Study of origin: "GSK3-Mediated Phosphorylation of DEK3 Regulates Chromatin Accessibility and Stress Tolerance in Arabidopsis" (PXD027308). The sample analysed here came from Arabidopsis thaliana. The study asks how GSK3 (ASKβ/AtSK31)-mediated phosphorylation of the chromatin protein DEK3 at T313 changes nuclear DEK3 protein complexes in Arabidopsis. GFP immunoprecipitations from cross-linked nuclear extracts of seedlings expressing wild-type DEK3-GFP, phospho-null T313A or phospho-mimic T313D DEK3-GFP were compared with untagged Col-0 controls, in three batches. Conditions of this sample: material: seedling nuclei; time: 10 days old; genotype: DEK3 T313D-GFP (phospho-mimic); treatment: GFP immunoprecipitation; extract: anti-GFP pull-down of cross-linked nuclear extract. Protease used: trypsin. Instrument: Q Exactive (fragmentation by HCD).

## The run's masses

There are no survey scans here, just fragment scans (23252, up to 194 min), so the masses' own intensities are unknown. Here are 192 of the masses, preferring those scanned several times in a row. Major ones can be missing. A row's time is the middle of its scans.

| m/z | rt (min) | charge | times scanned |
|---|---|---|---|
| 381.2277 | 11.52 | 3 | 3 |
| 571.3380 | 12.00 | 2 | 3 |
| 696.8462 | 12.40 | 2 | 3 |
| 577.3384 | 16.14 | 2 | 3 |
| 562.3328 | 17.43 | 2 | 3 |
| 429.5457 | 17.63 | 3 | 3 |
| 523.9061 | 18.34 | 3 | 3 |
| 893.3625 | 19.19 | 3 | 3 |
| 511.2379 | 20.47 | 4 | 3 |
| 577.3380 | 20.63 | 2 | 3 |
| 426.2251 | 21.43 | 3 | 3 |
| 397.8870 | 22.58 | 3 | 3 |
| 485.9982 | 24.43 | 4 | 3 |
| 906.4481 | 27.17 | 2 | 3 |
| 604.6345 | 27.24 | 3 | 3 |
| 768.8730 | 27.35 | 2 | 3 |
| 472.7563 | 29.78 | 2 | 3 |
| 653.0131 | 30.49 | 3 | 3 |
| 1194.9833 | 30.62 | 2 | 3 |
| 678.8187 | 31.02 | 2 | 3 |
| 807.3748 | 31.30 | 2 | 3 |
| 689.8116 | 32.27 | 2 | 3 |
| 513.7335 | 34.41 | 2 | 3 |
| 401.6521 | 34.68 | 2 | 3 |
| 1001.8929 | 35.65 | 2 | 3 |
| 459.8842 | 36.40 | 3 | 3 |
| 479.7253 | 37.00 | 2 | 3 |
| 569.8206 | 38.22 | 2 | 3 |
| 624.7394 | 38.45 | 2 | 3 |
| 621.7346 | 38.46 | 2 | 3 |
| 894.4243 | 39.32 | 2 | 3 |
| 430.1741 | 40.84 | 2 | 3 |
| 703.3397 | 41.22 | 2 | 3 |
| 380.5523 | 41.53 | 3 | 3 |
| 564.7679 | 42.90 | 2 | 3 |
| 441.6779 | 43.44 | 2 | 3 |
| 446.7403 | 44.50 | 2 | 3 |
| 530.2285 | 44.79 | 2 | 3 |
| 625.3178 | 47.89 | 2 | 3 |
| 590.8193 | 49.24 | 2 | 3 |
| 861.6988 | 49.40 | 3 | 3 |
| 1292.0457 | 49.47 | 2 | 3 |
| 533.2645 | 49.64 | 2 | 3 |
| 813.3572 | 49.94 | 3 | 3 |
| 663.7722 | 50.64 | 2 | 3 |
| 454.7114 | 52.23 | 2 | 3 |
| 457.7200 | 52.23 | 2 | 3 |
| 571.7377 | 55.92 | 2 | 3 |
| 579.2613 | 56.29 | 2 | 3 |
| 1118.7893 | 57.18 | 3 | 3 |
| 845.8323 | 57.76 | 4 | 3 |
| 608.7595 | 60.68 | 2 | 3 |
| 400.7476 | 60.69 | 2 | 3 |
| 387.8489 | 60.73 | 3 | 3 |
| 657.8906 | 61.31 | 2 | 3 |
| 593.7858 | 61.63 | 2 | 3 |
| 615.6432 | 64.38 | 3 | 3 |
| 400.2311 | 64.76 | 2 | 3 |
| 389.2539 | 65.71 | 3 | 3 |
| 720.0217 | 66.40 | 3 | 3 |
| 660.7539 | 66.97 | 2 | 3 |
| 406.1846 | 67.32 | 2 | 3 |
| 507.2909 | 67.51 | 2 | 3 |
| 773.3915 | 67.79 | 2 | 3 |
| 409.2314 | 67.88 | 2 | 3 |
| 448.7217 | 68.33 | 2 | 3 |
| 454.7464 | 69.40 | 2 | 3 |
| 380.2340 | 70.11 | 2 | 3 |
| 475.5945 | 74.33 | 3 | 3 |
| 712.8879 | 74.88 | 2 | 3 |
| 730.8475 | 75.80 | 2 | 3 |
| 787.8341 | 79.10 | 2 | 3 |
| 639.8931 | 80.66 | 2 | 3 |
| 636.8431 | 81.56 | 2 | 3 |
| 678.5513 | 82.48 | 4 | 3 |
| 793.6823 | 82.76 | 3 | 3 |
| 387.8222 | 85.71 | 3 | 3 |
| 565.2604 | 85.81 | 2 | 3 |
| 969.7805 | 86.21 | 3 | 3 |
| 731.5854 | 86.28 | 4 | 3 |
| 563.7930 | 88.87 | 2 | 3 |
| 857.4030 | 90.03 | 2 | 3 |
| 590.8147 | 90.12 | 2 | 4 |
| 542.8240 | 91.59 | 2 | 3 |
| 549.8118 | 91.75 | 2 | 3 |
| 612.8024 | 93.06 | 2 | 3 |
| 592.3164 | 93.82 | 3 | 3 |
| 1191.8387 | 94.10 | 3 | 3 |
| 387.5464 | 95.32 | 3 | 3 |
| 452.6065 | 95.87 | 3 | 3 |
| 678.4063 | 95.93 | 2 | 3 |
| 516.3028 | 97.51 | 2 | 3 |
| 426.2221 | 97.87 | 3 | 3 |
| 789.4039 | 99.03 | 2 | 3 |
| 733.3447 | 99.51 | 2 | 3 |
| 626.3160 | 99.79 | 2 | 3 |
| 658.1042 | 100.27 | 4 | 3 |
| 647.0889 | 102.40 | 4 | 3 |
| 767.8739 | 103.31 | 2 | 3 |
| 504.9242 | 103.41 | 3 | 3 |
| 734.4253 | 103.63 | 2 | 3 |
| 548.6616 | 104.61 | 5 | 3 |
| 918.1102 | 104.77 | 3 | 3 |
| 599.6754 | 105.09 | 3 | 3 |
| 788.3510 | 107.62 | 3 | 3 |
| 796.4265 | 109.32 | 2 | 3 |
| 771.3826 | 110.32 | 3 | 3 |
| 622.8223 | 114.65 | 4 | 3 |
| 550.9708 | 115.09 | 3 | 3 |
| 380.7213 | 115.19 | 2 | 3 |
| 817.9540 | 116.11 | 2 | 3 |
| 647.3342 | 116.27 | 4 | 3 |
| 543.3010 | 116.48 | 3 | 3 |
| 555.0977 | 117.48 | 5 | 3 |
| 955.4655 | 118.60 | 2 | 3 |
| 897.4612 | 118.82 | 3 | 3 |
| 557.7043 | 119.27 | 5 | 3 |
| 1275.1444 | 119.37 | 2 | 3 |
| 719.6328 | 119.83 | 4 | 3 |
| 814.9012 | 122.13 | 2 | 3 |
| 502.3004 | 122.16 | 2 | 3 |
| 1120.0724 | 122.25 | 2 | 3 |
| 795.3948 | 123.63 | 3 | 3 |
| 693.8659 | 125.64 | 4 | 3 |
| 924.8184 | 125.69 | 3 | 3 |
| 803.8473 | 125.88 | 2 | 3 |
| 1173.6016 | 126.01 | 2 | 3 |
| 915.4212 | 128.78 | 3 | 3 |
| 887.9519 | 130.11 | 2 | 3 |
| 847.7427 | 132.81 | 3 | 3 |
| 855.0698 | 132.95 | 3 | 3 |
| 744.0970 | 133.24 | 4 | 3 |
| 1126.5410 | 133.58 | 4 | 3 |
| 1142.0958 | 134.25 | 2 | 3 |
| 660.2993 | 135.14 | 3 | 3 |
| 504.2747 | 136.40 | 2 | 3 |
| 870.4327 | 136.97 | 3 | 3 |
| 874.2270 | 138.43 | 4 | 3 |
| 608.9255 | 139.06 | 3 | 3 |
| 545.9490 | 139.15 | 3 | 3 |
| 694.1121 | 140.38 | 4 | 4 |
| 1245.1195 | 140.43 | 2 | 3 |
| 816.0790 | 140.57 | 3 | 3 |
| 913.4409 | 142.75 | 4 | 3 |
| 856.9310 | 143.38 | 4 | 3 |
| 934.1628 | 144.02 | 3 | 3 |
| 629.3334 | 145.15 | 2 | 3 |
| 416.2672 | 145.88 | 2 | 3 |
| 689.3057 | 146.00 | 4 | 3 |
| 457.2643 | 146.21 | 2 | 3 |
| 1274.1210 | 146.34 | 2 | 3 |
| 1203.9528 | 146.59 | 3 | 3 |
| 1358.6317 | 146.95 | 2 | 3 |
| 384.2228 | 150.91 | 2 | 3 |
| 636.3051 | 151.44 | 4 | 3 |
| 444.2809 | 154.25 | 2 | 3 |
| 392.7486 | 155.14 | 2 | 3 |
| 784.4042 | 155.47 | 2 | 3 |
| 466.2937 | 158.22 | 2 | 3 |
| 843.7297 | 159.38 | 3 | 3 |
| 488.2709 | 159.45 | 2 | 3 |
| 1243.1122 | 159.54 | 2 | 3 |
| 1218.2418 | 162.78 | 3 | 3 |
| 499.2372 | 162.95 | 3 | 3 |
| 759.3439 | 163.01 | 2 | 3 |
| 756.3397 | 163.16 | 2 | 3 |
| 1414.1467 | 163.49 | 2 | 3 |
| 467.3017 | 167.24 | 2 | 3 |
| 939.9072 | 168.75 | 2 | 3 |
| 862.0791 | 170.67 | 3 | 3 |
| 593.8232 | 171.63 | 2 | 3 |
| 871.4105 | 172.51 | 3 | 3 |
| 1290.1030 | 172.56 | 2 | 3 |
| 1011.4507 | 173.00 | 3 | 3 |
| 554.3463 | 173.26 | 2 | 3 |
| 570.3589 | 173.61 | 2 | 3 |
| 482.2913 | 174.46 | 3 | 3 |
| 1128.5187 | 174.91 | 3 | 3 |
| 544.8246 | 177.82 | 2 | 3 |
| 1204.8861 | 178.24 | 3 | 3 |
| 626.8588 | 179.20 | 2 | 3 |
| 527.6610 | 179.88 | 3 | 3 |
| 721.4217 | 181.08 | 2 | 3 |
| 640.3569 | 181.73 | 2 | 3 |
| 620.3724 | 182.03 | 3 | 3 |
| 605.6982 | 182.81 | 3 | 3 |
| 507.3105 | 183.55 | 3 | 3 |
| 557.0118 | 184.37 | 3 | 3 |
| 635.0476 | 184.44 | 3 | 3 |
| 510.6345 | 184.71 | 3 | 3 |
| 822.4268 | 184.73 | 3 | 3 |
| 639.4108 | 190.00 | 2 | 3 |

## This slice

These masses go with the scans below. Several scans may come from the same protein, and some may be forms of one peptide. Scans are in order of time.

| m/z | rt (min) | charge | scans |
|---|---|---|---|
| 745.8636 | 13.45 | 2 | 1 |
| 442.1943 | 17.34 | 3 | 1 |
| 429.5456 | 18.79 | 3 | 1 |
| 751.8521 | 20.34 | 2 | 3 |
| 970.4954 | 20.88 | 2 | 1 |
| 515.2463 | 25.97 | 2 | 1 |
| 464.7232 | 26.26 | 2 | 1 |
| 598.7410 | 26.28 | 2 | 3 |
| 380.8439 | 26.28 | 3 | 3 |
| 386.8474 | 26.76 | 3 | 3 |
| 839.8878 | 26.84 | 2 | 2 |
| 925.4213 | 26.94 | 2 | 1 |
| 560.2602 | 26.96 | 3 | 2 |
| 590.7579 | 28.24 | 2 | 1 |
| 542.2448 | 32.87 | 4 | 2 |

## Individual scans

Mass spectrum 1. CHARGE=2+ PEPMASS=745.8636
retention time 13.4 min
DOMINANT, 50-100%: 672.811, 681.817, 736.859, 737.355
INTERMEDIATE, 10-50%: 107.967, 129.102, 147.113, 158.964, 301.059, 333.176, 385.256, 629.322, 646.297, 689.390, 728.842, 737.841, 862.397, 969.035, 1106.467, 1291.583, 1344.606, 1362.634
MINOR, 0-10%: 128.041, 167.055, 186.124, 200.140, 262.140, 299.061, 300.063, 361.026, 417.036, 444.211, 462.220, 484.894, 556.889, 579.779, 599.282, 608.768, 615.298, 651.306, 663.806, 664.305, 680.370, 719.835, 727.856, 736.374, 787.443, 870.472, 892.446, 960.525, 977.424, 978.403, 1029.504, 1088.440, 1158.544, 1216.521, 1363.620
Candidate: KAGKEDIQHEADK plus a sodium ion in place of a proton (+21.982 Da), site not determined [fairly confident]
From: DEK domain-containing chromatin-associated protein 3 (DEK3, Q9SUA1)
Annotated peaks: [(147.113, "y1"), (262.140, "y2"), (333.176, "y3"), (462.220, "y4"), (599.282, "y5"), (977.424, "y8"), (1106.467, "y9"), (1291.583, "y11"), (646.297, "y11++"), (1362.634, "y12"), (681.817, "y12++"), (200.140, "b2"), (385.256, "b4"), (651.306, "b6"), (892.446, "b8"), (1029.504, "b9"), (1158.544, "b10"), (579.779, "b10++"), (615.298, "b11++"), (1344.606, "b12"), (672.811, "b12++"), (129.102, "y1-H2O"), (444.211, "y4-H2O"), (663.806, "b12-H2O++"), (664.305, "b12-NH3++"), (736.859, "p-H2O++"), (737.355, "p-NH3++"), (186.124, "internal GK")]

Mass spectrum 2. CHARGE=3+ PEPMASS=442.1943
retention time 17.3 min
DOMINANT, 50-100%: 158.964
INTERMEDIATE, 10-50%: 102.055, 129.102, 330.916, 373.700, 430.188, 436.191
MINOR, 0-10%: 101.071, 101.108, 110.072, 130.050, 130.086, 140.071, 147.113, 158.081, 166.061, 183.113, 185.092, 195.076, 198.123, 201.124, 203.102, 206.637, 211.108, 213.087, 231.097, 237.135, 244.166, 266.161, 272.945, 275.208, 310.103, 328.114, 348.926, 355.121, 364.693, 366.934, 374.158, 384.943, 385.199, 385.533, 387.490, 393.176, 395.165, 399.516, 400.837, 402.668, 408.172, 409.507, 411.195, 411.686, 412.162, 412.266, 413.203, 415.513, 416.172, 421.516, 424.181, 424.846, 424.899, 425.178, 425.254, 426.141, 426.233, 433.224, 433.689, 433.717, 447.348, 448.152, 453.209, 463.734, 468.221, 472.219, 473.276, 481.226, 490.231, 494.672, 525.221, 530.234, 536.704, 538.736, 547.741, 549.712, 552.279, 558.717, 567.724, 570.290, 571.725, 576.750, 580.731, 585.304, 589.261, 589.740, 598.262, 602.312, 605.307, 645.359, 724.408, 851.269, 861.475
Candidate: ETDITEADHKK, carrying a calcium ion in place of two protons (+37.947 Da) at an undetermined site [fairly confident]
From: DEK domain-containing chromatin-associated protein 3 (DEK3, Q9SUA1)
Annotated peaks: [(147.113, "y1"), (275.208, "y2"), (412.266, "y3"), (206.637, "y3++"), (433.689, "y7++"), (490.231, "y8++"), (547.741, "y9++"), (598.262, "y10++"), (231.097, "b2"), (589.740, "b10++"), (129.102, "y1-H2O"), (130.086, "y1-NH3"), (198.123, "y3-NH3++"), (374.158, "y6-H2O++"), (425.178, "y7-NH3++"), (481.226, "y8-H2O++"), (538.736, "y9-H2O++"), (589.261, "y10-H2O++"), (213.087, "b2-H2O"), (328.114, "b3-H2O"), (580.731, "b10-H2O++"), (102.055, "a1"), (203.102, "a2"), (436.191, "p-H2O+++"), (101.108, "Imm-K"), (110.072, "Imm-H")]

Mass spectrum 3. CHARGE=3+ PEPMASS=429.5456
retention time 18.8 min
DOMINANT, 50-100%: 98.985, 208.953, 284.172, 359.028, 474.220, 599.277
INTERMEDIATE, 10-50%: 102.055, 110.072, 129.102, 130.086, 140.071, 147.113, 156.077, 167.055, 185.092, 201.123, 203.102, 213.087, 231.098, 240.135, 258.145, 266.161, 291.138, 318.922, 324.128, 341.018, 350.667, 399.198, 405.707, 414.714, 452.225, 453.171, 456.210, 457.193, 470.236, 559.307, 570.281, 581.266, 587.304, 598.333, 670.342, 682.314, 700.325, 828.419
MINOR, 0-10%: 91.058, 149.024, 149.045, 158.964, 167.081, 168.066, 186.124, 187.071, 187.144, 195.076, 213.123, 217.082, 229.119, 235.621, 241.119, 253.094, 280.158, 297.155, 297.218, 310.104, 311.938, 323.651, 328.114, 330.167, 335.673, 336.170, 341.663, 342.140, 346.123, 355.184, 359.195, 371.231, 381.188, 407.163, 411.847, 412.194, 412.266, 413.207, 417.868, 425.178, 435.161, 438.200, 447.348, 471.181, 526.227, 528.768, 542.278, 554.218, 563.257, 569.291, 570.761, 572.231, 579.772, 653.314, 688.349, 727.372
Candidate: KETDITEADHK [confident]
From: DEK domain-containing chromatin-associated protein 3 (DEK3, Q9SUA1)
Annotated peaks: [(147.113, "y1"), (284.172, "y2"), (399.198, "y3"), (470.236, "y4"), (235.621, "y4++"), (599.277, "y5"), (700.325, "y6"), (350.667, "y6++"), (579.772, "y10++"), (258.145, "b2"), (359.195, "b3"), (474.220, "b4"), (587.304, "b5"), (688.349, "b6"), (570.761, "b10++"), (129.102, "y1-H2O"), (130.086, "y1-NH3"), (266.161, "y2-H2O"), (381.188, "y3-H2O"), (452.225, "y4-H2O"), (581.266, "y5-H2O"), (291.138, "y5-H2O++"), (682.314, "y6-H2O"), (341.663, "y6-H2O++"), (240.135, "b2-H2O"), (241.119, "b2-NH3"), (456.210, "b4-H2O"), (457.193, "b4-NH3"), (569.291, "b5-H2O"), (570.281, "b5-NH3"), (670.342, "b6-H2O"), (335.673, "b6-H2O++"), (336.170, "b6-NH3++"), (559.307, "a5"), (187.071, "internal AD"), (201.123, "internal DI-CO"), (203.102, "internal ET-CO"), (213.087, "internal ET-H2O"), (217.082, "internal TD"), (229.119, "internal DI"), (231.098, "internal ET"), (253.094, "internal DH"), (324.128, "internal ADH"), (328.114, "internal ETD-H2O"), (330.167, "internal TDI"), (346.123, "internal ETD"), (453.171, "internal EADH"), (102.055, "Imm-E"), (110.072, "Imm-H")]

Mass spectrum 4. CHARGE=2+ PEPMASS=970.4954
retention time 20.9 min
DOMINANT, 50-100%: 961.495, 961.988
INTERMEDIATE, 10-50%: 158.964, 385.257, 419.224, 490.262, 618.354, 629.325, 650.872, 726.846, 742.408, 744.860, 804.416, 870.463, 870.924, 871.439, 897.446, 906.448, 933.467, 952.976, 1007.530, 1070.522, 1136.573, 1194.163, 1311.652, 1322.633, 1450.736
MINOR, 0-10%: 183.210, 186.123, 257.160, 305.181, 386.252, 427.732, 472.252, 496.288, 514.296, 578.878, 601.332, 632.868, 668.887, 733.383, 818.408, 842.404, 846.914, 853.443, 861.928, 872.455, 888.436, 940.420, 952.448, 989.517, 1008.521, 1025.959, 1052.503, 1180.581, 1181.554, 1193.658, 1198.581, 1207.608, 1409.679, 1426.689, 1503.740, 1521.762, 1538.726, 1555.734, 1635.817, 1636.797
Against scan 1, the neutral mass is about 449.26 Da heavier. Shared peaks include scan 1's b4. Shifted by that mass, divided by the ion's charge: scan 1's b12++ to 897.446 (b17++ here), y8 to 1426.689 (y13 here), y9 to 1555.734 (y14 here), y11++ to 870.924 (y16++ here), y12++ to 906.448 (y17++ here).
Candidate: KAGKEDIQHEADKANGTK [confident]
From: DEK domain-containing chromatin-associated protein 3 (DEK3, Q9SUA1)
Annotated peaks: [(305.181, "y3"), (419.224, "y4"), (490.262, "y5"), (618.354, "y6"), (733.383, "y7"), (804.416, "y8"), (933.467, "y9"), (1070.522, "y10"), (1198.581, "y11"), (1311.652, "y12"), (1426.689, "y13"), (1555.734, "y14"), (842.404, "y15++"), (870.924, "y16++"), (906.448, "y17++"), (257.160, "b3"), (385.257, "b4"), (514.296, "b5"), (629.325, "b6"), (742.408, "b7"), (870.463, "b8"), (1007.530, "b9"), (1136.573, "b10"), (1207.608, "b11"), (1322.633, "b12"), (1450.736, "b13"), (1521.762, "b14"), (1635.817, "b15"), (818.408, "b15++"), (846.914, "b16++"), (897.446, "b17++"), (472.252, "y5-H2O"), (601.332, "y6-NH3"), (1052.503, "y10-H2O"), (1180.581, "y11-H2O"), (1181.554, "y11-NH3"), (1409.679, "y13-NH3"), (1538.726, "y14-NH3"), (861.928, "y16-H2O++"), (496.288, "b5-H2O"), (853.443, "b8-NH3"), (989.517, "b9-H2O"), (1503.740, "b14-H2O"), (888.436, "b17-H2O++"), (961.495, "p-H2O++"), (961.988, "p-NH3++"), (186.123, "internal GK")]

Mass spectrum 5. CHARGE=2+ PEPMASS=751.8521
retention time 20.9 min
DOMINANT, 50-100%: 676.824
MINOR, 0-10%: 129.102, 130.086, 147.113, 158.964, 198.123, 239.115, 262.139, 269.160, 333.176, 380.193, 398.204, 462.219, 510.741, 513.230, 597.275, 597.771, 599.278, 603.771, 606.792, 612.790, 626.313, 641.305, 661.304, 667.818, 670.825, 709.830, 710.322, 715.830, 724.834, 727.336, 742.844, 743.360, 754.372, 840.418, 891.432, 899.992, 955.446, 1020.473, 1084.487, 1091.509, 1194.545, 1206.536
Relative to scan 1, the neutral mass is about 11.98 Da heavier. The peaks in common include scan 1's y1, y2, y3, y4 and y5.
Candidate: AGK(hex)EDIQHEADK [leaning]
From: DEK domain-containing chromatin-associated protein 3 (DEK3, Q9SUA1), if the peptide is right
Annotated peaks: [(147.113, "y1"), (262.139, "y2"), (333.176, "y3"), (462.219, "y4"), (599.278, "y5"), (727.336, "y6"), (840.418, "y7"), (955.446, "y8"), (1084.487, "y9"), (129.102, "y1-H2O"), (130.086, "y1-NH3"), (742.844, "p-H2O++")]

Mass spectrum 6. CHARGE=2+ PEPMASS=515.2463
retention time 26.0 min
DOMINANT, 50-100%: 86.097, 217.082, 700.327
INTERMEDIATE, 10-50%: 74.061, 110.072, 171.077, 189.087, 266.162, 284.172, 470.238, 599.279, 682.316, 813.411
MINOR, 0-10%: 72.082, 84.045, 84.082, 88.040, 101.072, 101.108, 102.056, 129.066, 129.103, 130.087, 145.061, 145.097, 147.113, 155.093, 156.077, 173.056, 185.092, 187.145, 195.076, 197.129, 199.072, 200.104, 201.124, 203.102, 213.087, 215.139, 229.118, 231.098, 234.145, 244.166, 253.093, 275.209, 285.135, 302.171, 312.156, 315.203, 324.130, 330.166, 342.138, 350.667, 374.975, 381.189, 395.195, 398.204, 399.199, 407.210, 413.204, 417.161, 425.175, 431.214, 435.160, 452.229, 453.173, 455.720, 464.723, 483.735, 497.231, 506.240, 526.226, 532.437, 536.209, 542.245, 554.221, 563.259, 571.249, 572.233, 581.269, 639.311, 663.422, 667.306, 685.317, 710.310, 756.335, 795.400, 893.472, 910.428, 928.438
Relative to scan 3, this peptide measures about 257.14 Da lighter. Recurring here: that scan's y1, y2, y3, y4, y5, y6 and y6++. Moved by the same mass: scan 3's b4 to 217.082 (b2 here), b5 to 330.166 (b3 here), b6 to 431.214 (b4 here).
Candidate: TDITEADHK [confident]
From: DEK domain-containing chromatin-associated protein 3 (DEK3, Q9SUA1)
Annotated peaks: [(147.113, "y1"), (284.172, "y2"), (399.199, "y3"), (470.238, "y4"), (599.279, "y5"), (700.327, "y6"), (350.667, "y6++"), (813.411, "y7"), (407.210, "y7++"), (928.438, "y8"), (464.723, "y8++"), (217.082, "b2"), (330.166, "b3"), (431.214, "b4"), (129.103, "y1-H2O"), (130.087, "y1-NH3"), (266.162, "y2-H2O"), (381.189, "y3-H2O"), (452.229, "y4-H2O"), (581.269, "y5-H2O"), (682.316, "y6-H2O"), (795.400, "y7-H2O"), (398.204, "y7-H2O++"), (910.428, "y8-H2O"), (455.720, "y8-H2O++"), (199.072, "b2-H2O"), (312.156, "b3-H2O"), (413.204, "b4-H2O"), (542.245, "b5-H2O"), (74.061, "a1"), (189.087, "a2"), (302.171, "a3"), (506.240, "p-H2O++"), (187.145, "internal IT-CO"), (197.129, "internal IT-H2O"), (201.124, "internal DI-CO"), (203.102, "internal TE-CO"), (213.087, "internal TE-H2O"), (215.139, "internal IT"), (229.118, "internal DI"), (231.098, "internal TE"), (253.093, "internal DH"), (324.130, "internal ADH"), (417.161, "internal TEAD"), (453.173, "internal EADH"), (84.045, "Imm-E-H2O"), (84.082, "Imm-K-NH3"), (86.097, "Imm-L/I"), (88.040, "Imm-D"), (101.108, "Imm-K"), (102.056, "Imm-E"), (110.072, "Imm-H")]

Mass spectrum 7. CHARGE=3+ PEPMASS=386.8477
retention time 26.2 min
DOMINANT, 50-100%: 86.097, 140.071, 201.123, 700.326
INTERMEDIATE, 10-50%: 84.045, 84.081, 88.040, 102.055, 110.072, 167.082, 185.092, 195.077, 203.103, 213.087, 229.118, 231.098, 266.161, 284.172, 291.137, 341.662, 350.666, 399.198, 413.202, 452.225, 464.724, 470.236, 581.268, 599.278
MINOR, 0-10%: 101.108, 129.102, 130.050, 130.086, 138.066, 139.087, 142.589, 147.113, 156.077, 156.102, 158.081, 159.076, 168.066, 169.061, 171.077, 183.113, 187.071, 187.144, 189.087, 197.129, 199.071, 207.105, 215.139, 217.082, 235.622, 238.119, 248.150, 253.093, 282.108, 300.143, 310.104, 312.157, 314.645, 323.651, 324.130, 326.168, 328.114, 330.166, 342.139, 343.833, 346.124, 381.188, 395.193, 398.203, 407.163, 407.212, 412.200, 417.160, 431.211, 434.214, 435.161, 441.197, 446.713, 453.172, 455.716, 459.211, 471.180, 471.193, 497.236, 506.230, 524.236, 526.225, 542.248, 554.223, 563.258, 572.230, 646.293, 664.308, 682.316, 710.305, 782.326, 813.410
Relative to scan 3, this peptide measures about 128.09 Da lighter. Shared peaks include scan 3's y1, y2, y3, y4, y4++, y5, y6 and y6++. Shifted by that mass: that scan's b3 to 231.098 (b2 here), b4 to 346.124 (b3 here), b5 to 459.211 (b4 here).
Candidate: ETDITEADHK [confident]
From: DEK domain-containing chromatin-associated protein 3 (DEK3, Q9SUA1)
Annotated peaks: [(147.113, "y1"), (284.172, "y2"), (142.589, "y2++"), (399.198, "y3"), (470.236, "y4"), (235.622, "y4++"), (599.278, "y5"), (300.143, "y5++"), (700.326, "y6"), (350.666, "y6++"), (813.410, "y7"), (407.212, "y7++"), (464.724, "y8++"), (343.833, "y9+++"), (231.098, "b2"), (346.124, "b3"), (459.211, "b4"), (129.102, "y1-H2O"), (130.086, "y1-NH3"), (266.161, "y2-H2O"), (381.188, "y3-H2O"), (452.225, "y4-H2O"), (581.268, "y5-H2O"), (291.137, "y5-H2O++"), (682.316, "y6-H2O"), (341.662, "y6-H2O++"), (398.203, "y7-H2O++"), (455.716, "y8-H2O++"), (213.087, "b2-H2O"), (328.114, "b3-H2O"), (441.197, "b4-H2O"), (542.248, "b5-H2O"), (102.055, "a1"), (203.103, "a2"), (431.211, "a4"), (159.076, "internal AD-CO"), (187.071, "internal AD"), (187.144, "internal IT-CO"), (189.087, "internal TD-CO"), (197.129, "internal IT-H2O"), (199.071, "internal TD-H2O"), (201.123, "internal DI-CO"), (215.139, "internal IT"), (217.082, "internal TD"), (229.118, "internal DI"), (253.093, "internal DH"), (312.157, "internal TDI-H2O"), (324.130, "internal ADH"), (330.166, "internal TDI"), (417.160, "internal TEAD"), (453.172, "internal EADH"), (84.045, "Imm-E-H2O"), (84.081, "Imm-K-NH3"), (86.097, "Imm-L/I"), (88.040, "Imm-D"), (101.108, "Imm-K"), (110.072, "Imm-H")]

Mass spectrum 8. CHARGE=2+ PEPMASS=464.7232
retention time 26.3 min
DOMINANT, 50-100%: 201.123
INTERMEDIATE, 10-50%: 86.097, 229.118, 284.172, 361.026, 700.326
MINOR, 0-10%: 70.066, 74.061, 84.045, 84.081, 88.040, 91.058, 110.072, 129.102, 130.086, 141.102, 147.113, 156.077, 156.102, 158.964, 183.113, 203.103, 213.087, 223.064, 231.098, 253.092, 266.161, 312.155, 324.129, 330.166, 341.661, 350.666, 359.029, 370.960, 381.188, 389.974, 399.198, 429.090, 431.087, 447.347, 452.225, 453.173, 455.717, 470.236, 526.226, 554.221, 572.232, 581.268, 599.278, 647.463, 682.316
Against scan 6, the neutral mass is about 101.05 Da lighter. Shared peaks include that scan's y1, y2, y3, y4, y5, y6 and y6++. Shifted by that mass: scan 6's b3 to 229.118 (b2 here), b4 to 330.166 (b3 here).
Candidate: DITEADHK [confident]
From: DEK domain-containing chromatin-associated protein 3 (DEK3, Q9SUA1)
Annotated peaks: [(147.113, "y1"), (284.172, "y2"), (399.198, "y3"), (470.236, "y4"), (599.278, "y5"), (700.326, "y6"), (350.666, "y6++"), (229.118, "b2"), (330.166, "b3"), (129.102, "y1-H2O"), (130.086, "y1-NH3"), (266.161, "y2-H2O"), (381.188, "y3-H2O"), (452.225, "y4-H2O"), (581.268, "y5-H2O"), (682.316, "y6-H2O"), (341.661, "y6-H2O++"), (312.155, "b3-H2O"), (88.040, "a1"), (201.123, "a2"), (455.717, "p-H2O++"), (203.103, "internal TE-CO"), (213.087, "internal TE-H2O"), (231.098, "internal TE"), (253.092, "internal DH"), (324.129, "internal ADH"), (453.173, "internal EADH"), (74.061, "Imm-T"), (84.045, "Imm-E-H2O"), (84.081, "Imm-K-NH3"), (86.097, "Imm-L/I"), (110.072, "Imm-H")]

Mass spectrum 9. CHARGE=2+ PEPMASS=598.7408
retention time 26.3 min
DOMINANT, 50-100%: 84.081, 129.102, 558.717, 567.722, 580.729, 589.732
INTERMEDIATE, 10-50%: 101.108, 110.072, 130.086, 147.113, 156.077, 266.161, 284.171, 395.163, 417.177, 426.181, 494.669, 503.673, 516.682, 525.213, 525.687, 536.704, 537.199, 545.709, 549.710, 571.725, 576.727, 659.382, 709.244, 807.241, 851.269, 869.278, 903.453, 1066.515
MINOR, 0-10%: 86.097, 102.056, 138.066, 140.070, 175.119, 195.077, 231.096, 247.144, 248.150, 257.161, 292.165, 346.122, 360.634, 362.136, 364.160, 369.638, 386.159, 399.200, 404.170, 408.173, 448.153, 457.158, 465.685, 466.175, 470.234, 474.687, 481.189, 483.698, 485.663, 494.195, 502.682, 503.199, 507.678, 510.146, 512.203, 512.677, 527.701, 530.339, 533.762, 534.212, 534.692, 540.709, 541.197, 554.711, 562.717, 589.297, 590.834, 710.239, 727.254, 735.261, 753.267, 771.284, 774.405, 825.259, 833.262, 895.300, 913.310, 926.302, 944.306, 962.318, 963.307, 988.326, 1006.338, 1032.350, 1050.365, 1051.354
Compared with scan 7, this peptide measures about 37.95 Da heavier. Shared peaks include that scan's b2, b3, y1, y2, y3 and y4. Shifted by that mass, divided by the ion's charge: that scan's y6++ to 369.638, y7++ to 426.181, y8++ to 483.698.
Candidate: ETDITEADHK with a calcium ion in place of two protons (+37.947 Da); the site is not settled [fairly confident]
From: DEK domain-containing chromatin-associated protein 3 (DEK3, Q9SUA1)
Annotated peaks: [(147.113, "y1"), (284.171, "y2"), (399.200, "y3"), (470.234, "y4"), (369.638, "y6++"), (426.181, "y7++"), (483.698, "y8++"), (534.212, "y9++"), (231.096, "b2"), (346.122, "b3"), (727.254, "b6"), (913.310, "b8"), (1050.365, "b9"), (525.687, "b9++"), (129.102, "y1-H2O"), (130.086, "y1-NH3"), (266.161, "y2-H2O"), (360.634, "y6-H2O++"), (417.177, "y7-H2O++"), (474.687, "y8-H2O++"), (525.213, "y9-H2O++"), (709.244, "b6-H2O"), (895.300, "b8-H2O"), (1032.350, "b9-H2O"), (516.682, "b9-H2O++"), (102.056, "a1"), (589.732, "p-H2O++"), (84.081, "Imm-K-NH3"), (86.097, "Imm-L/I"), (101.108, "Imm-K"), (110.072, "Imm-H")]

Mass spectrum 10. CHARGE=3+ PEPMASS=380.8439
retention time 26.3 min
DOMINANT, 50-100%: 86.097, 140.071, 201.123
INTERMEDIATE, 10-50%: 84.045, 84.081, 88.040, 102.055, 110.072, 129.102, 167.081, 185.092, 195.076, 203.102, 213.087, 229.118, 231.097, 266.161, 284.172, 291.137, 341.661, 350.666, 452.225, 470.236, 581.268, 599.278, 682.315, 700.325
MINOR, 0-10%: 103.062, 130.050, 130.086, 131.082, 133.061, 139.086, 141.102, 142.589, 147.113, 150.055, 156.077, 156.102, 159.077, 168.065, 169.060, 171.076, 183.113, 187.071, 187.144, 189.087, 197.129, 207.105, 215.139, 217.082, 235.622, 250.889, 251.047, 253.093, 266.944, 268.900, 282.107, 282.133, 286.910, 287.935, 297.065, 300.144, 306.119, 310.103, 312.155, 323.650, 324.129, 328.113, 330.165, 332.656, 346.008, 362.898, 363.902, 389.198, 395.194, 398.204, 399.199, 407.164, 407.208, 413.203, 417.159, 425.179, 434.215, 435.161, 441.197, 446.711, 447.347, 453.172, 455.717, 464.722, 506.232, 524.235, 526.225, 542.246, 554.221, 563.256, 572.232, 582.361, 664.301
Compared with scan 7, this peptide measures about 18.01 Da lighter. The peaks in common include that scan's y3, y4, y4++, y5, y5++, y6, y6++ and y7++. Shifted by that mass, divided by the ion's charge: that scan's b3 to 328.113, b4 to 441.197, y8++ to 455.717.
Candidate: ETD(-h2o)ITEADHK [tentative]; else ET(-h2o)DITEADHK [doubtful]
From: DEK domain-containing chromatin-associated protein 3 (DEK3, Q9SUA1)
Annotated peaks, taking the likeliest candidate: [(147.113, "y1"), (284.172, "y2"), (142.589, "y2++"), (399.199, "y3"), (470.236, "y4"), (235.622, "y4++"), (599.278, "y5"), (300.144, "y5++"), (700.325, "y6"), (350.666, "y6++"), (407.208, "y7++"), (455.717, "y8++"), (231.097, "b2"), (328.113, "b3"), (441.197, "b4"), (542.246, "b5"), (129.102, "y1-H2O"), (130.086, "y1-NH3"), (266.161, "y2-H2O"), (452.225, "y4-H2O"), (581.268, "y5-H2O"), (291.137, "y5-H2O++"), (682.315, "y6-H2O"), (341.661, "y6-H2O++"), (398.204, "y7-H2O++"), (446.711, "y8-H2O++"), (213.087, "b2-H2O"), (310.103, "b3-H2O"), (524.235, "b5-H2O"), (102.055, "a1"), (203.102, "a2"), (413.203, "a4"), (159.077, "internal AD-CO"), (187.071, "internal AD"), (187.144, "internal IT-CO"), (197.129, "internal IT-H2O"), (215.139, "internal IT"), (253.093, "internal DH"), (312.155, "internal TD(-h2o)I"), (324.129, "internal ADH"), (417.159, "internal TEAD"), (453.172, "internal EADH"), (84.045, "Imm-E-H2O"), (84.081, "Imm-K-NH3"), (86.097, "Imm-L/I"), (88.040, "Imm-D"), (110.072, "Imm-H")]

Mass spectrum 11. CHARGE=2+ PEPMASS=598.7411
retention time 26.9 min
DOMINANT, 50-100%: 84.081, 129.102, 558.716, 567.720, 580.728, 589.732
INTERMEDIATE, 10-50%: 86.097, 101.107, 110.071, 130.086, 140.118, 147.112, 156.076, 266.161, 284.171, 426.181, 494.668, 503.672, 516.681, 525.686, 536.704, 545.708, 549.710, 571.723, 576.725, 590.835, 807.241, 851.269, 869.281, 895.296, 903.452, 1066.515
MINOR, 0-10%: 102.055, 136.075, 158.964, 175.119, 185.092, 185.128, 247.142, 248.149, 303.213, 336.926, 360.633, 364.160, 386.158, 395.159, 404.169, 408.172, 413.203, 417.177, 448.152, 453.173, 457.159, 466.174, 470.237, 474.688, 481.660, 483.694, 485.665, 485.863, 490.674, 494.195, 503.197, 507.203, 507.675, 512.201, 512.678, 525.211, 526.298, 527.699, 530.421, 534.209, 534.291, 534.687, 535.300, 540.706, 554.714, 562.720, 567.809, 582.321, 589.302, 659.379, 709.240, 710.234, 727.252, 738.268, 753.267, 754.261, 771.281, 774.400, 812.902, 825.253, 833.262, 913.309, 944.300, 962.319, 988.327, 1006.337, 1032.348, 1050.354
The same precursor as scan 9. Recurring here: that scan's b8, b9, b9++, y1, y2, y4, y7++ and y8++.
Candidate: ETDITEADHK with a calcium ion in place of two protons (+37.947 Da) (unlocalised) [fairly confident]
From: DEK domain-containing chromatin-associated protein 3 (DEK3, Q9SUA1)
Annotated peaks: [(147.112, "y1"), (284.171, "y2"), (470.237, "y4"), (738.268, "y6"), (426.181, "y7++"), (483.694, "y8++"), (727.252, "b6"), (913.309, "b8"), (1050.354, "b9"), (525.686, "b9++"), (129.102, "y1-H2O"), (130.086, "y1-NH3"), (266.161, "y2-H2O"), (360.633, "y6-H2O++"), (417.177, "y7-H2O++"), (474.688, "y8-H2O++"), (525.211, "y9-H2O++"), (709.240, "b6-H2O"), (895.296, "b8-H2O"), (1032.348, "b9-H2O"), (516.681, "b9-H2O++"), (102.055, "a1"), (589.732, "p-H2O++"), (84.081, "Imm-K-NH3"), (86.097, "Imm-L/I"), (101.107, "Imm-K"), (110.071, "Imm-H")]

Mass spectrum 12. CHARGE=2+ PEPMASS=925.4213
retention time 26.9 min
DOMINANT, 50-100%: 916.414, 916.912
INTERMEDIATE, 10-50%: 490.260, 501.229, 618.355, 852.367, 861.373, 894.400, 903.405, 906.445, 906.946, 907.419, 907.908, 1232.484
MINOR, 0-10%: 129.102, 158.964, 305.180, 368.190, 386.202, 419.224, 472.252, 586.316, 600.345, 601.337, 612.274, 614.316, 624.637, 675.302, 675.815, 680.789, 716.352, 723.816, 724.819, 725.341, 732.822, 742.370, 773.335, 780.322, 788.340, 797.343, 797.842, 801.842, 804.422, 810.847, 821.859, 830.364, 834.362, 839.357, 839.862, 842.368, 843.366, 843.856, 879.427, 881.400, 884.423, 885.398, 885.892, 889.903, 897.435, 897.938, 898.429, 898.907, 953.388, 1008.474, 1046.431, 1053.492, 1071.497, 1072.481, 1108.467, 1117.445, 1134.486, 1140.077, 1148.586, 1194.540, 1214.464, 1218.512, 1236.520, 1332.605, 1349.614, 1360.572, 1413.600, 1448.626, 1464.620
Relative to scan 4, this peptide measures about 90.15 Da lighter. Shared peaks include that scan's y3, y4, y5, y6 and y8. Shifted by that mass, divided by the ion's charge: that scan's b10 to 1046.431 (b9 here), b11 to 1117.445 (b10 here), b12 to 1232.484 (b11 here), b13 to 1360.572 (b12 here), b15++ to 773.335 (b14++ here).
Candidate: AGKEDIQHEADKANGTK + a calcium ion in place of two protons (+37.947 Da) (site open) [fairly confident]
From: DEK domain-containing chromatin-associated protein 3 (DEK3, Q9SUA1)
Annotated peaks: [(305.180, "y3"), (419.224, "y4"), (490.260, "y5"), (618.355, "y6"), (804.422, "y8"), (1108.467, "y10"), (1236.520, "y11"), (1349.614, "y12"), (675.302, "y12++"), (1464.620, "y13"), (732.822, "y13++"), (797.343, "y14++"), (889.903, "y16++"), (386.202, "b4"), (501.229, "b5"), (614.316, "b6"), (742.370, "b7"), (879.427, "b8"), (1046.431, "b9"), (1117.445, "b10"), (1232.484, "b11"), (1360.572, "b12"), (680.789, "b12++"), (773.335, "b14++"), (801.842, "b15++"), (852.367, "b16++"), (129.102, "y1-H2O"), (472.252, "y5-H2O"), (600.345, "y6-H2O"), (601.337, "y6-NH3"), (716.352, "y7-NH3"), (953.388, "y9-H2O"), (1218.512, "y11-H2O"), (1332.605, "y12-NH3"), (723.816, "y13-H2O++"), (788.340, "y14-H2O++"), (881.400, "y16-NH3++"), (368.190, "b4-H2O"), (725.341, "b7-NH3"), (1214.464, "b11-H2O"), (1413.600, "b13-H2O"), (843.366, "b16-H2O++"), (843.856, "b16-NH3++"), (586.316, "a6"), (916.414, "p-H2O++"), (916.912, "p-NH3++"), (797.842, "y14++ isotope")]

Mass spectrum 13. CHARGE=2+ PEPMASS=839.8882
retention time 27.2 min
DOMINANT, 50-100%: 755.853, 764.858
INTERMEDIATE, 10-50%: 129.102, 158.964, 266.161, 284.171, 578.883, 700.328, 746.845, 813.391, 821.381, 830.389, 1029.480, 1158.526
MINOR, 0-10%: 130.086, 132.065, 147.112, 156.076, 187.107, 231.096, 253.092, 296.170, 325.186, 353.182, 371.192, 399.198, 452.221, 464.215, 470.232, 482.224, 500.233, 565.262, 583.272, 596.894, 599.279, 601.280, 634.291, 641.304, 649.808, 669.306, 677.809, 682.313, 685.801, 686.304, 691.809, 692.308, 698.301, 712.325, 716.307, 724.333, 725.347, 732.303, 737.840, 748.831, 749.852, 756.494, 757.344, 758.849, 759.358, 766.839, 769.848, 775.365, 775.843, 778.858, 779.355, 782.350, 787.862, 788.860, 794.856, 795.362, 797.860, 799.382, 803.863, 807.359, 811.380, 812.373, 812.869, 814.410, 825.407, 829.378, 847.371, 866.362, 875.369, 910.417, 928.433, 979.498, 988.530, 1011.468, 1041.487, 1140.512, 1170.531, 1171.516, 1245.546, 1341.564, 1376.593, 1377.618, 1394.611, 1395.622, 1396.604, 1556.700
Against scan 3, the neutral mass is about 392.15 Da heavier. The peaks in common include that scan's y1, y2, y3, y4, y5 and y6. Moved by the same mass, divided by the ion's charge: scan 3's b4 to 866.362 (b6 here), b10++ to 766.839 (b12++ here).
Candidate: ETK(hex)ETDITEADHK [fairly confident]
From: DEK domain-containing chromatin-associated protein 3 (DEK3, Q9SUA1)
Annotated peaks: [(147.112, "y1"), (284.171, "y2"), (399.198, "y3"), (470.232, "y4"), (599.279, "y5"), (700.328, "y6"), (928.433, "y8"), (1029.480, "y9"), (1158.526, "y10"), (775.365, "y12++"), (231.096, "b2"), (866.362, "b6"), (1395.622, "b11"), (698.301, "b11++"), (766.839, "b12++"), (129.102, "y1-H2O"), (130.086, "y1-NH3"), (266.161, "y2-H2O"), (452.221, "y4-H2O"), (682.313, "y6-H2O"), (910.417, "y8-H2O"), (1011.468, "y9-H2O"), (1140.512, "y10-H2O")]

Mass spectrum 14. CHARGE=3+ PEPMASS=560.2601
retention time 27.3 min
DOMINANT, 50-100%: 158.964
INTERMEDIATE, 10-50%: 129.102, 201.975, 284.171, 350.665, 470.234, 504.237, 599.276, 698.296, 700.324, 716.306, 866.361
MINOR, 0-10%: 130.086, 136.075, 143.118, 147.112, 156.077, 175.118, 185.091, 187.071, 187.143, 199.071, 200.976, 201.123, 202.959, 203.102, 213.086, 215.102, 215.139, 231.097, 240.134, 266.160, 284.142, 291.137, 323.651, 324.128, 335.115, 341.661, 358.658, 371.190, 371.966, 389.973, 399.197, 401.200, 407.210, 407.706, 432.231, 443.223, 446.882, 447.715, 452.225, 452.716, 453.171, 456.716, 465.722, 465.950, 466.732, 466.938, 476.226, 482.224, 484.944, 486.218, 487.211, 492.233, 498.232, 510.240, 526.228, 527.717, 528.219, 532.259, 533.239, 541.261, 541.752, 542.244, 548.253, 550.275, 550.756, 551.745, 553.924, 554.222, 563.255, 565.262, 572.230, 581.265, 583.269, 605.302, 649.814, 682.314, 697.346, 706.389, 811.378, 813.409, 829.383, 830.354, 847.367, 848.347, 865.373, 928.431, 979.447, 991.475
The same neutral mass as scan 13, in a different charge state and at about the same time. Recurring here: that scan's b11++, y1, y2, y3, y4, y5, y6 and y8.
Candidate: ETK(hex)ETDITEADHK [leaning]
From: DEK domain-containing chromatin-associated protein 3 (DEK3, Q9SUA1), if the peptide is right
Annotated peaks: [(147.112, "y1"), (284.171, "y2"), (399.197, "y3"), (470.234, "y4"), (599.276, "y5"), (700.324, "y6"), (350.665, "y6++"), (813.409, "y7"), (407.210, "y7++"), (928.431, "y8"), (231.097, "b2"), (866.361, "b6"), (979.447, "b7"), (698.296, "b11++"), (129.102, "y1-H2O"), (130.086, "y1-NH3"), (266.160, "y2-H2O"), (452.225, "y4-H2O"), (581.265, "y5-H2O"), (291.137, "y5-H2O++"), (682.314, "y6-H2O"), (341.661, "y6-H2O++"), (213.086, "b2-H2O"), (848.347, "b6-H2O"), (203.102, "a2"), (324.128, "internal ADH"), (453.171, "internal EADH")]

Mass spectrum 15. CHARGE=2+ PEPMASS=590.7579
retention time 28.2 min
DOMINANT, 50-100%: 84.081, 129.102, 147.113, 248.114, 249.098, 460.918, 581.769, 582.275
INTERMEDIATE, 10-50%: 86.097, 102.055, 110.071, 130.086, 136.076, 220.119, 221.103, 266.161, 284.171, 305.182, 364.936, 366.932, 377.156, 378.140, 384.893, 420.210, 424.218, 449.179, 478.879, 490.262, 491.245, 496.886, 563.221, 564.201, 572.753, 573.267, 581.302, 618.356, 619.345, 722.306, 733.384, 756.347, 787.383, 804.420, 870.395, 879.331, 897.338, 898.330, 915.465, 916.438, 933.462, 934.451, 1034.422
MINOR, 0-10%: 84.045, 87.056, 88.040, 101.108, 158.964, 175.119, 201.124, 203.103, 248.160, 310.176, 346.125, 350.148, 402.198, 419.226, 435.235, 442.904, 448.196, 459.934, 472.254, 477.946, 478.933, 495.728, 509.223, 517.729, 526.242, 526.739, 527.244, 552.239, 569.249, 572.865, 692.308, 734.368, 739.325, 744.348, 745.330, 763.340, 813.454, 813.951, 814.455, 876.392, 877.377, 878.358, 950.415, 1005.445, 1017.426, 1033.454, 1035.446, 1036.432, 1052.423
Against scan 7, this peptide measures about 21.98 Da heavier. The peaks in common include scan 7's b3, y1 and y2. Shifted by that mass: that scan's y6 to 722.306.
Candidate: ETDITEADHK plus a sodium ion in place of a proton (+21.982 Da), site not determined [fairly confident]
From: DEK domain-containing chromatin-associated protein 3 (DEK3, Q9SUA1)
Annotated peaks: [(147.113, "y1"), (284.171, "y2"), (722.306, "y6"), (950.415, "y8"), (526.242, "y9++"), (346.125, "b3"), (897.338, "b8"), (1034.422, "b9"), (129.102, "y1-H2O"), (130.086, "y1-NH3"), (266.161, "y2-H2O"), (1033.454, "y9-H2O"), (517.729, "y9-NH3++"), (879.331, "b8-H2O"), (102.055, "a1"), (203.103, "a2"), (84.045, "Imm-E-H2O"), (84.081, "Imm-K-NH3"), (86.097, "Imm-L/I"), (88.040, "Imm-D"), (101.108, "Imm-K"), (110.071, "Imm-H"), (526.739, "y9++ isotope"), (527.244, "y9++ 2nd isotope")]

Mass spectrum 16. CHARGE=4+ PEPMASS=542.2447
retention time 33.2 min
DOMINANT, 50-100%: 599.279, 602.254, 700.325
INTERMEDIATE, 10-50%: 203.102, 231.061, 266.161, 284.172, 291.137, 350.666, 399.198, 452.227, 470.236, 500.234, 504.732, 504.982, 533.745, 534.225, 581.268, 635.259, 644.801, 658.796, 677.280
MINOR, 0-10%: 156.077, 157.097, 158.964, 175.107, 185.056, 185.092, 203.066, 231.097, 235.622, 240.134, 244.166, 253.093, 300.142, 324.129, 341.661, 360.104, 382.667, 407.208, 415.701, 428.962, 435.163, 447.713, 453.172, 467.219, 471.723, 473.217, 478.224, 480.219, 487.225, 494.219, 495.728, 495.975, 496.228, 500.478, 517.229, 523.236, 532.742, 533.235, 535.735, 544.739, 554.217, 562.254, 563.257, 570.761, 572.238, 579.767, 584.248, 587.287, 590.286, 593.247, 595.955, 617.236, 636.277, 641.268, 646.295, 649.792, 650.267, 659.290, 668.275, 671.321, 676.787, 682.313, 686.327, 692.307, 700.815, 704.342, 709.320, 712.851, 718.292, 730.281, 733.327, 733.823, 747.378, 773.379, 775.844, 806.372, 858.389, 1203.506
Against scan 13, this peptide measures about 487.19 Da heavier. The peaks in common include that scan's y2, y3, y4, y5 and y6. Shifted by that mass: that scan's b2 to 718.292 (b6 here).
Candidate: DDEKETK(hex)ETDITEADHK [leaning]; else DDEK(hex)ETKETDITEADHK [doubtful]
From: DEK domain-containing chromatin-associated protein 3 (DEK3, Q9SUA1), if the peptide is right
Annotated peaks, taking the likeliest candidate: [(284.172, "y2"), (399.198, "y3"), (470.236, "y4"), (235.622, "y4++"), (599.279, "y5"), (300.142, "y5++"), (700.325, "y6"), (350.666, "y6++"), (407.208, "y7++"), (579.767, "y10++"), (231.061, "b2"), (360.104, "b3"), (617.236, "b5"), (718.292, "b6"), (677.280, "b10++"), (733.823, "b11++"), (523.236, "b12+++"), (266.161, "y2-H2O"), (452.227, "y4-H2O"), (581.268, "y5-H2O"), (291.137, "y5-H2O++"), (682.313, "y6-H2O"), (341.661, "y6-H2O++"), (570.761, "y10-H2O++"), (668.275, "b10-H2O++"), (203.066, "a2"), (203.102, "internal ET-CO"), (231.097, "internal ET"), (253.093, "internal DH"), (324.129, "internal ADH"), (453.172, "internal EADH"), (636.277, "internal K(hex)ETD")]

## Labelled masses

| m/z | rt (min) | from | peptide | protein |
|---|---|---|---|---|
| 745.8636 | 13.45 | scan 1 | KAGKEDIQHEADK and a sodium ion in place of a proton (+21.982 Da), position not fixed by the fragments | DEK3 |
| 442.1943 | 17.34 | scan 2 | ETDITEADHKK, carrying a calcium ion in place of two protons (+37.947 Da) at an undetermined site | DEK3 |
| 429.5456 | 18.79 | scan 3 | KETDITEADHK | DEK3 |
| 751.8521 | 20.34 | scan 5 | AGK(hex)EDIQHEADK (uncertain) | DEK3, if the peptide is right |
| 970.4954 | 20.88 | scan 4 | KAGKEDIQHEADKANGTK | DEK3 |
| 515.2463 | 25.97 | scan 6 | TDITEADHK | DEK3 |
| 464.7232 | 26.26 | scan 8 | DITEADHK | DEK3 |
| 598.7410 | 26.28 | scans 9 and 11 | ETDITEADHK with a calcium ion in place of two protons (+37.947 Da); the site is not settled | DEK3 |
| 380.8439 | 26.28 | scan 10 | ETD(-h2o)ITEADHK (site uncertain) | DEK3 |
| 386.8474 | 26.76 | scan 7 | ETDITEADHK | DEK3 |
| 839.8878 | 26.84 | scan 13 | ETK(hex)ETDITEADHK | DEK3 |
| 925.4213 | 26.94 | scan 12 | AGKEDIQHEADKANGTK with a calcium ion in place of two protons (+37.947 Da) (unlocalised) | DEK3 |
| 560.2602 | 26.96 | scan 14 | ETK(hex)ETDITEADHK (uncertain) | DEK3, if the peptide is right |
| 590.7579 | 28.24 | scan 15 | ETDITEADHK with a sodium ion in place of a proton (+21.982 Da) (unlocalised) | DEK3 |
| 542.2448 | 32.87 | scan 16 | DDEKETK(hex)ETDITEADHK (uncertain) | DEK3, if the peptide is right |

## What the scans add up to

- Scans 1, 2, 3, 4, 6, 7, 8, 9, 10, 11, 12, 13 and 15: 9 peptides of DEK domain-containing chromatin-associated protein 3 (DEK3, Q9SUA1). These scans cover residues 144-174 of its 763 residues. Scans 5, 14 and 16 may belong here too.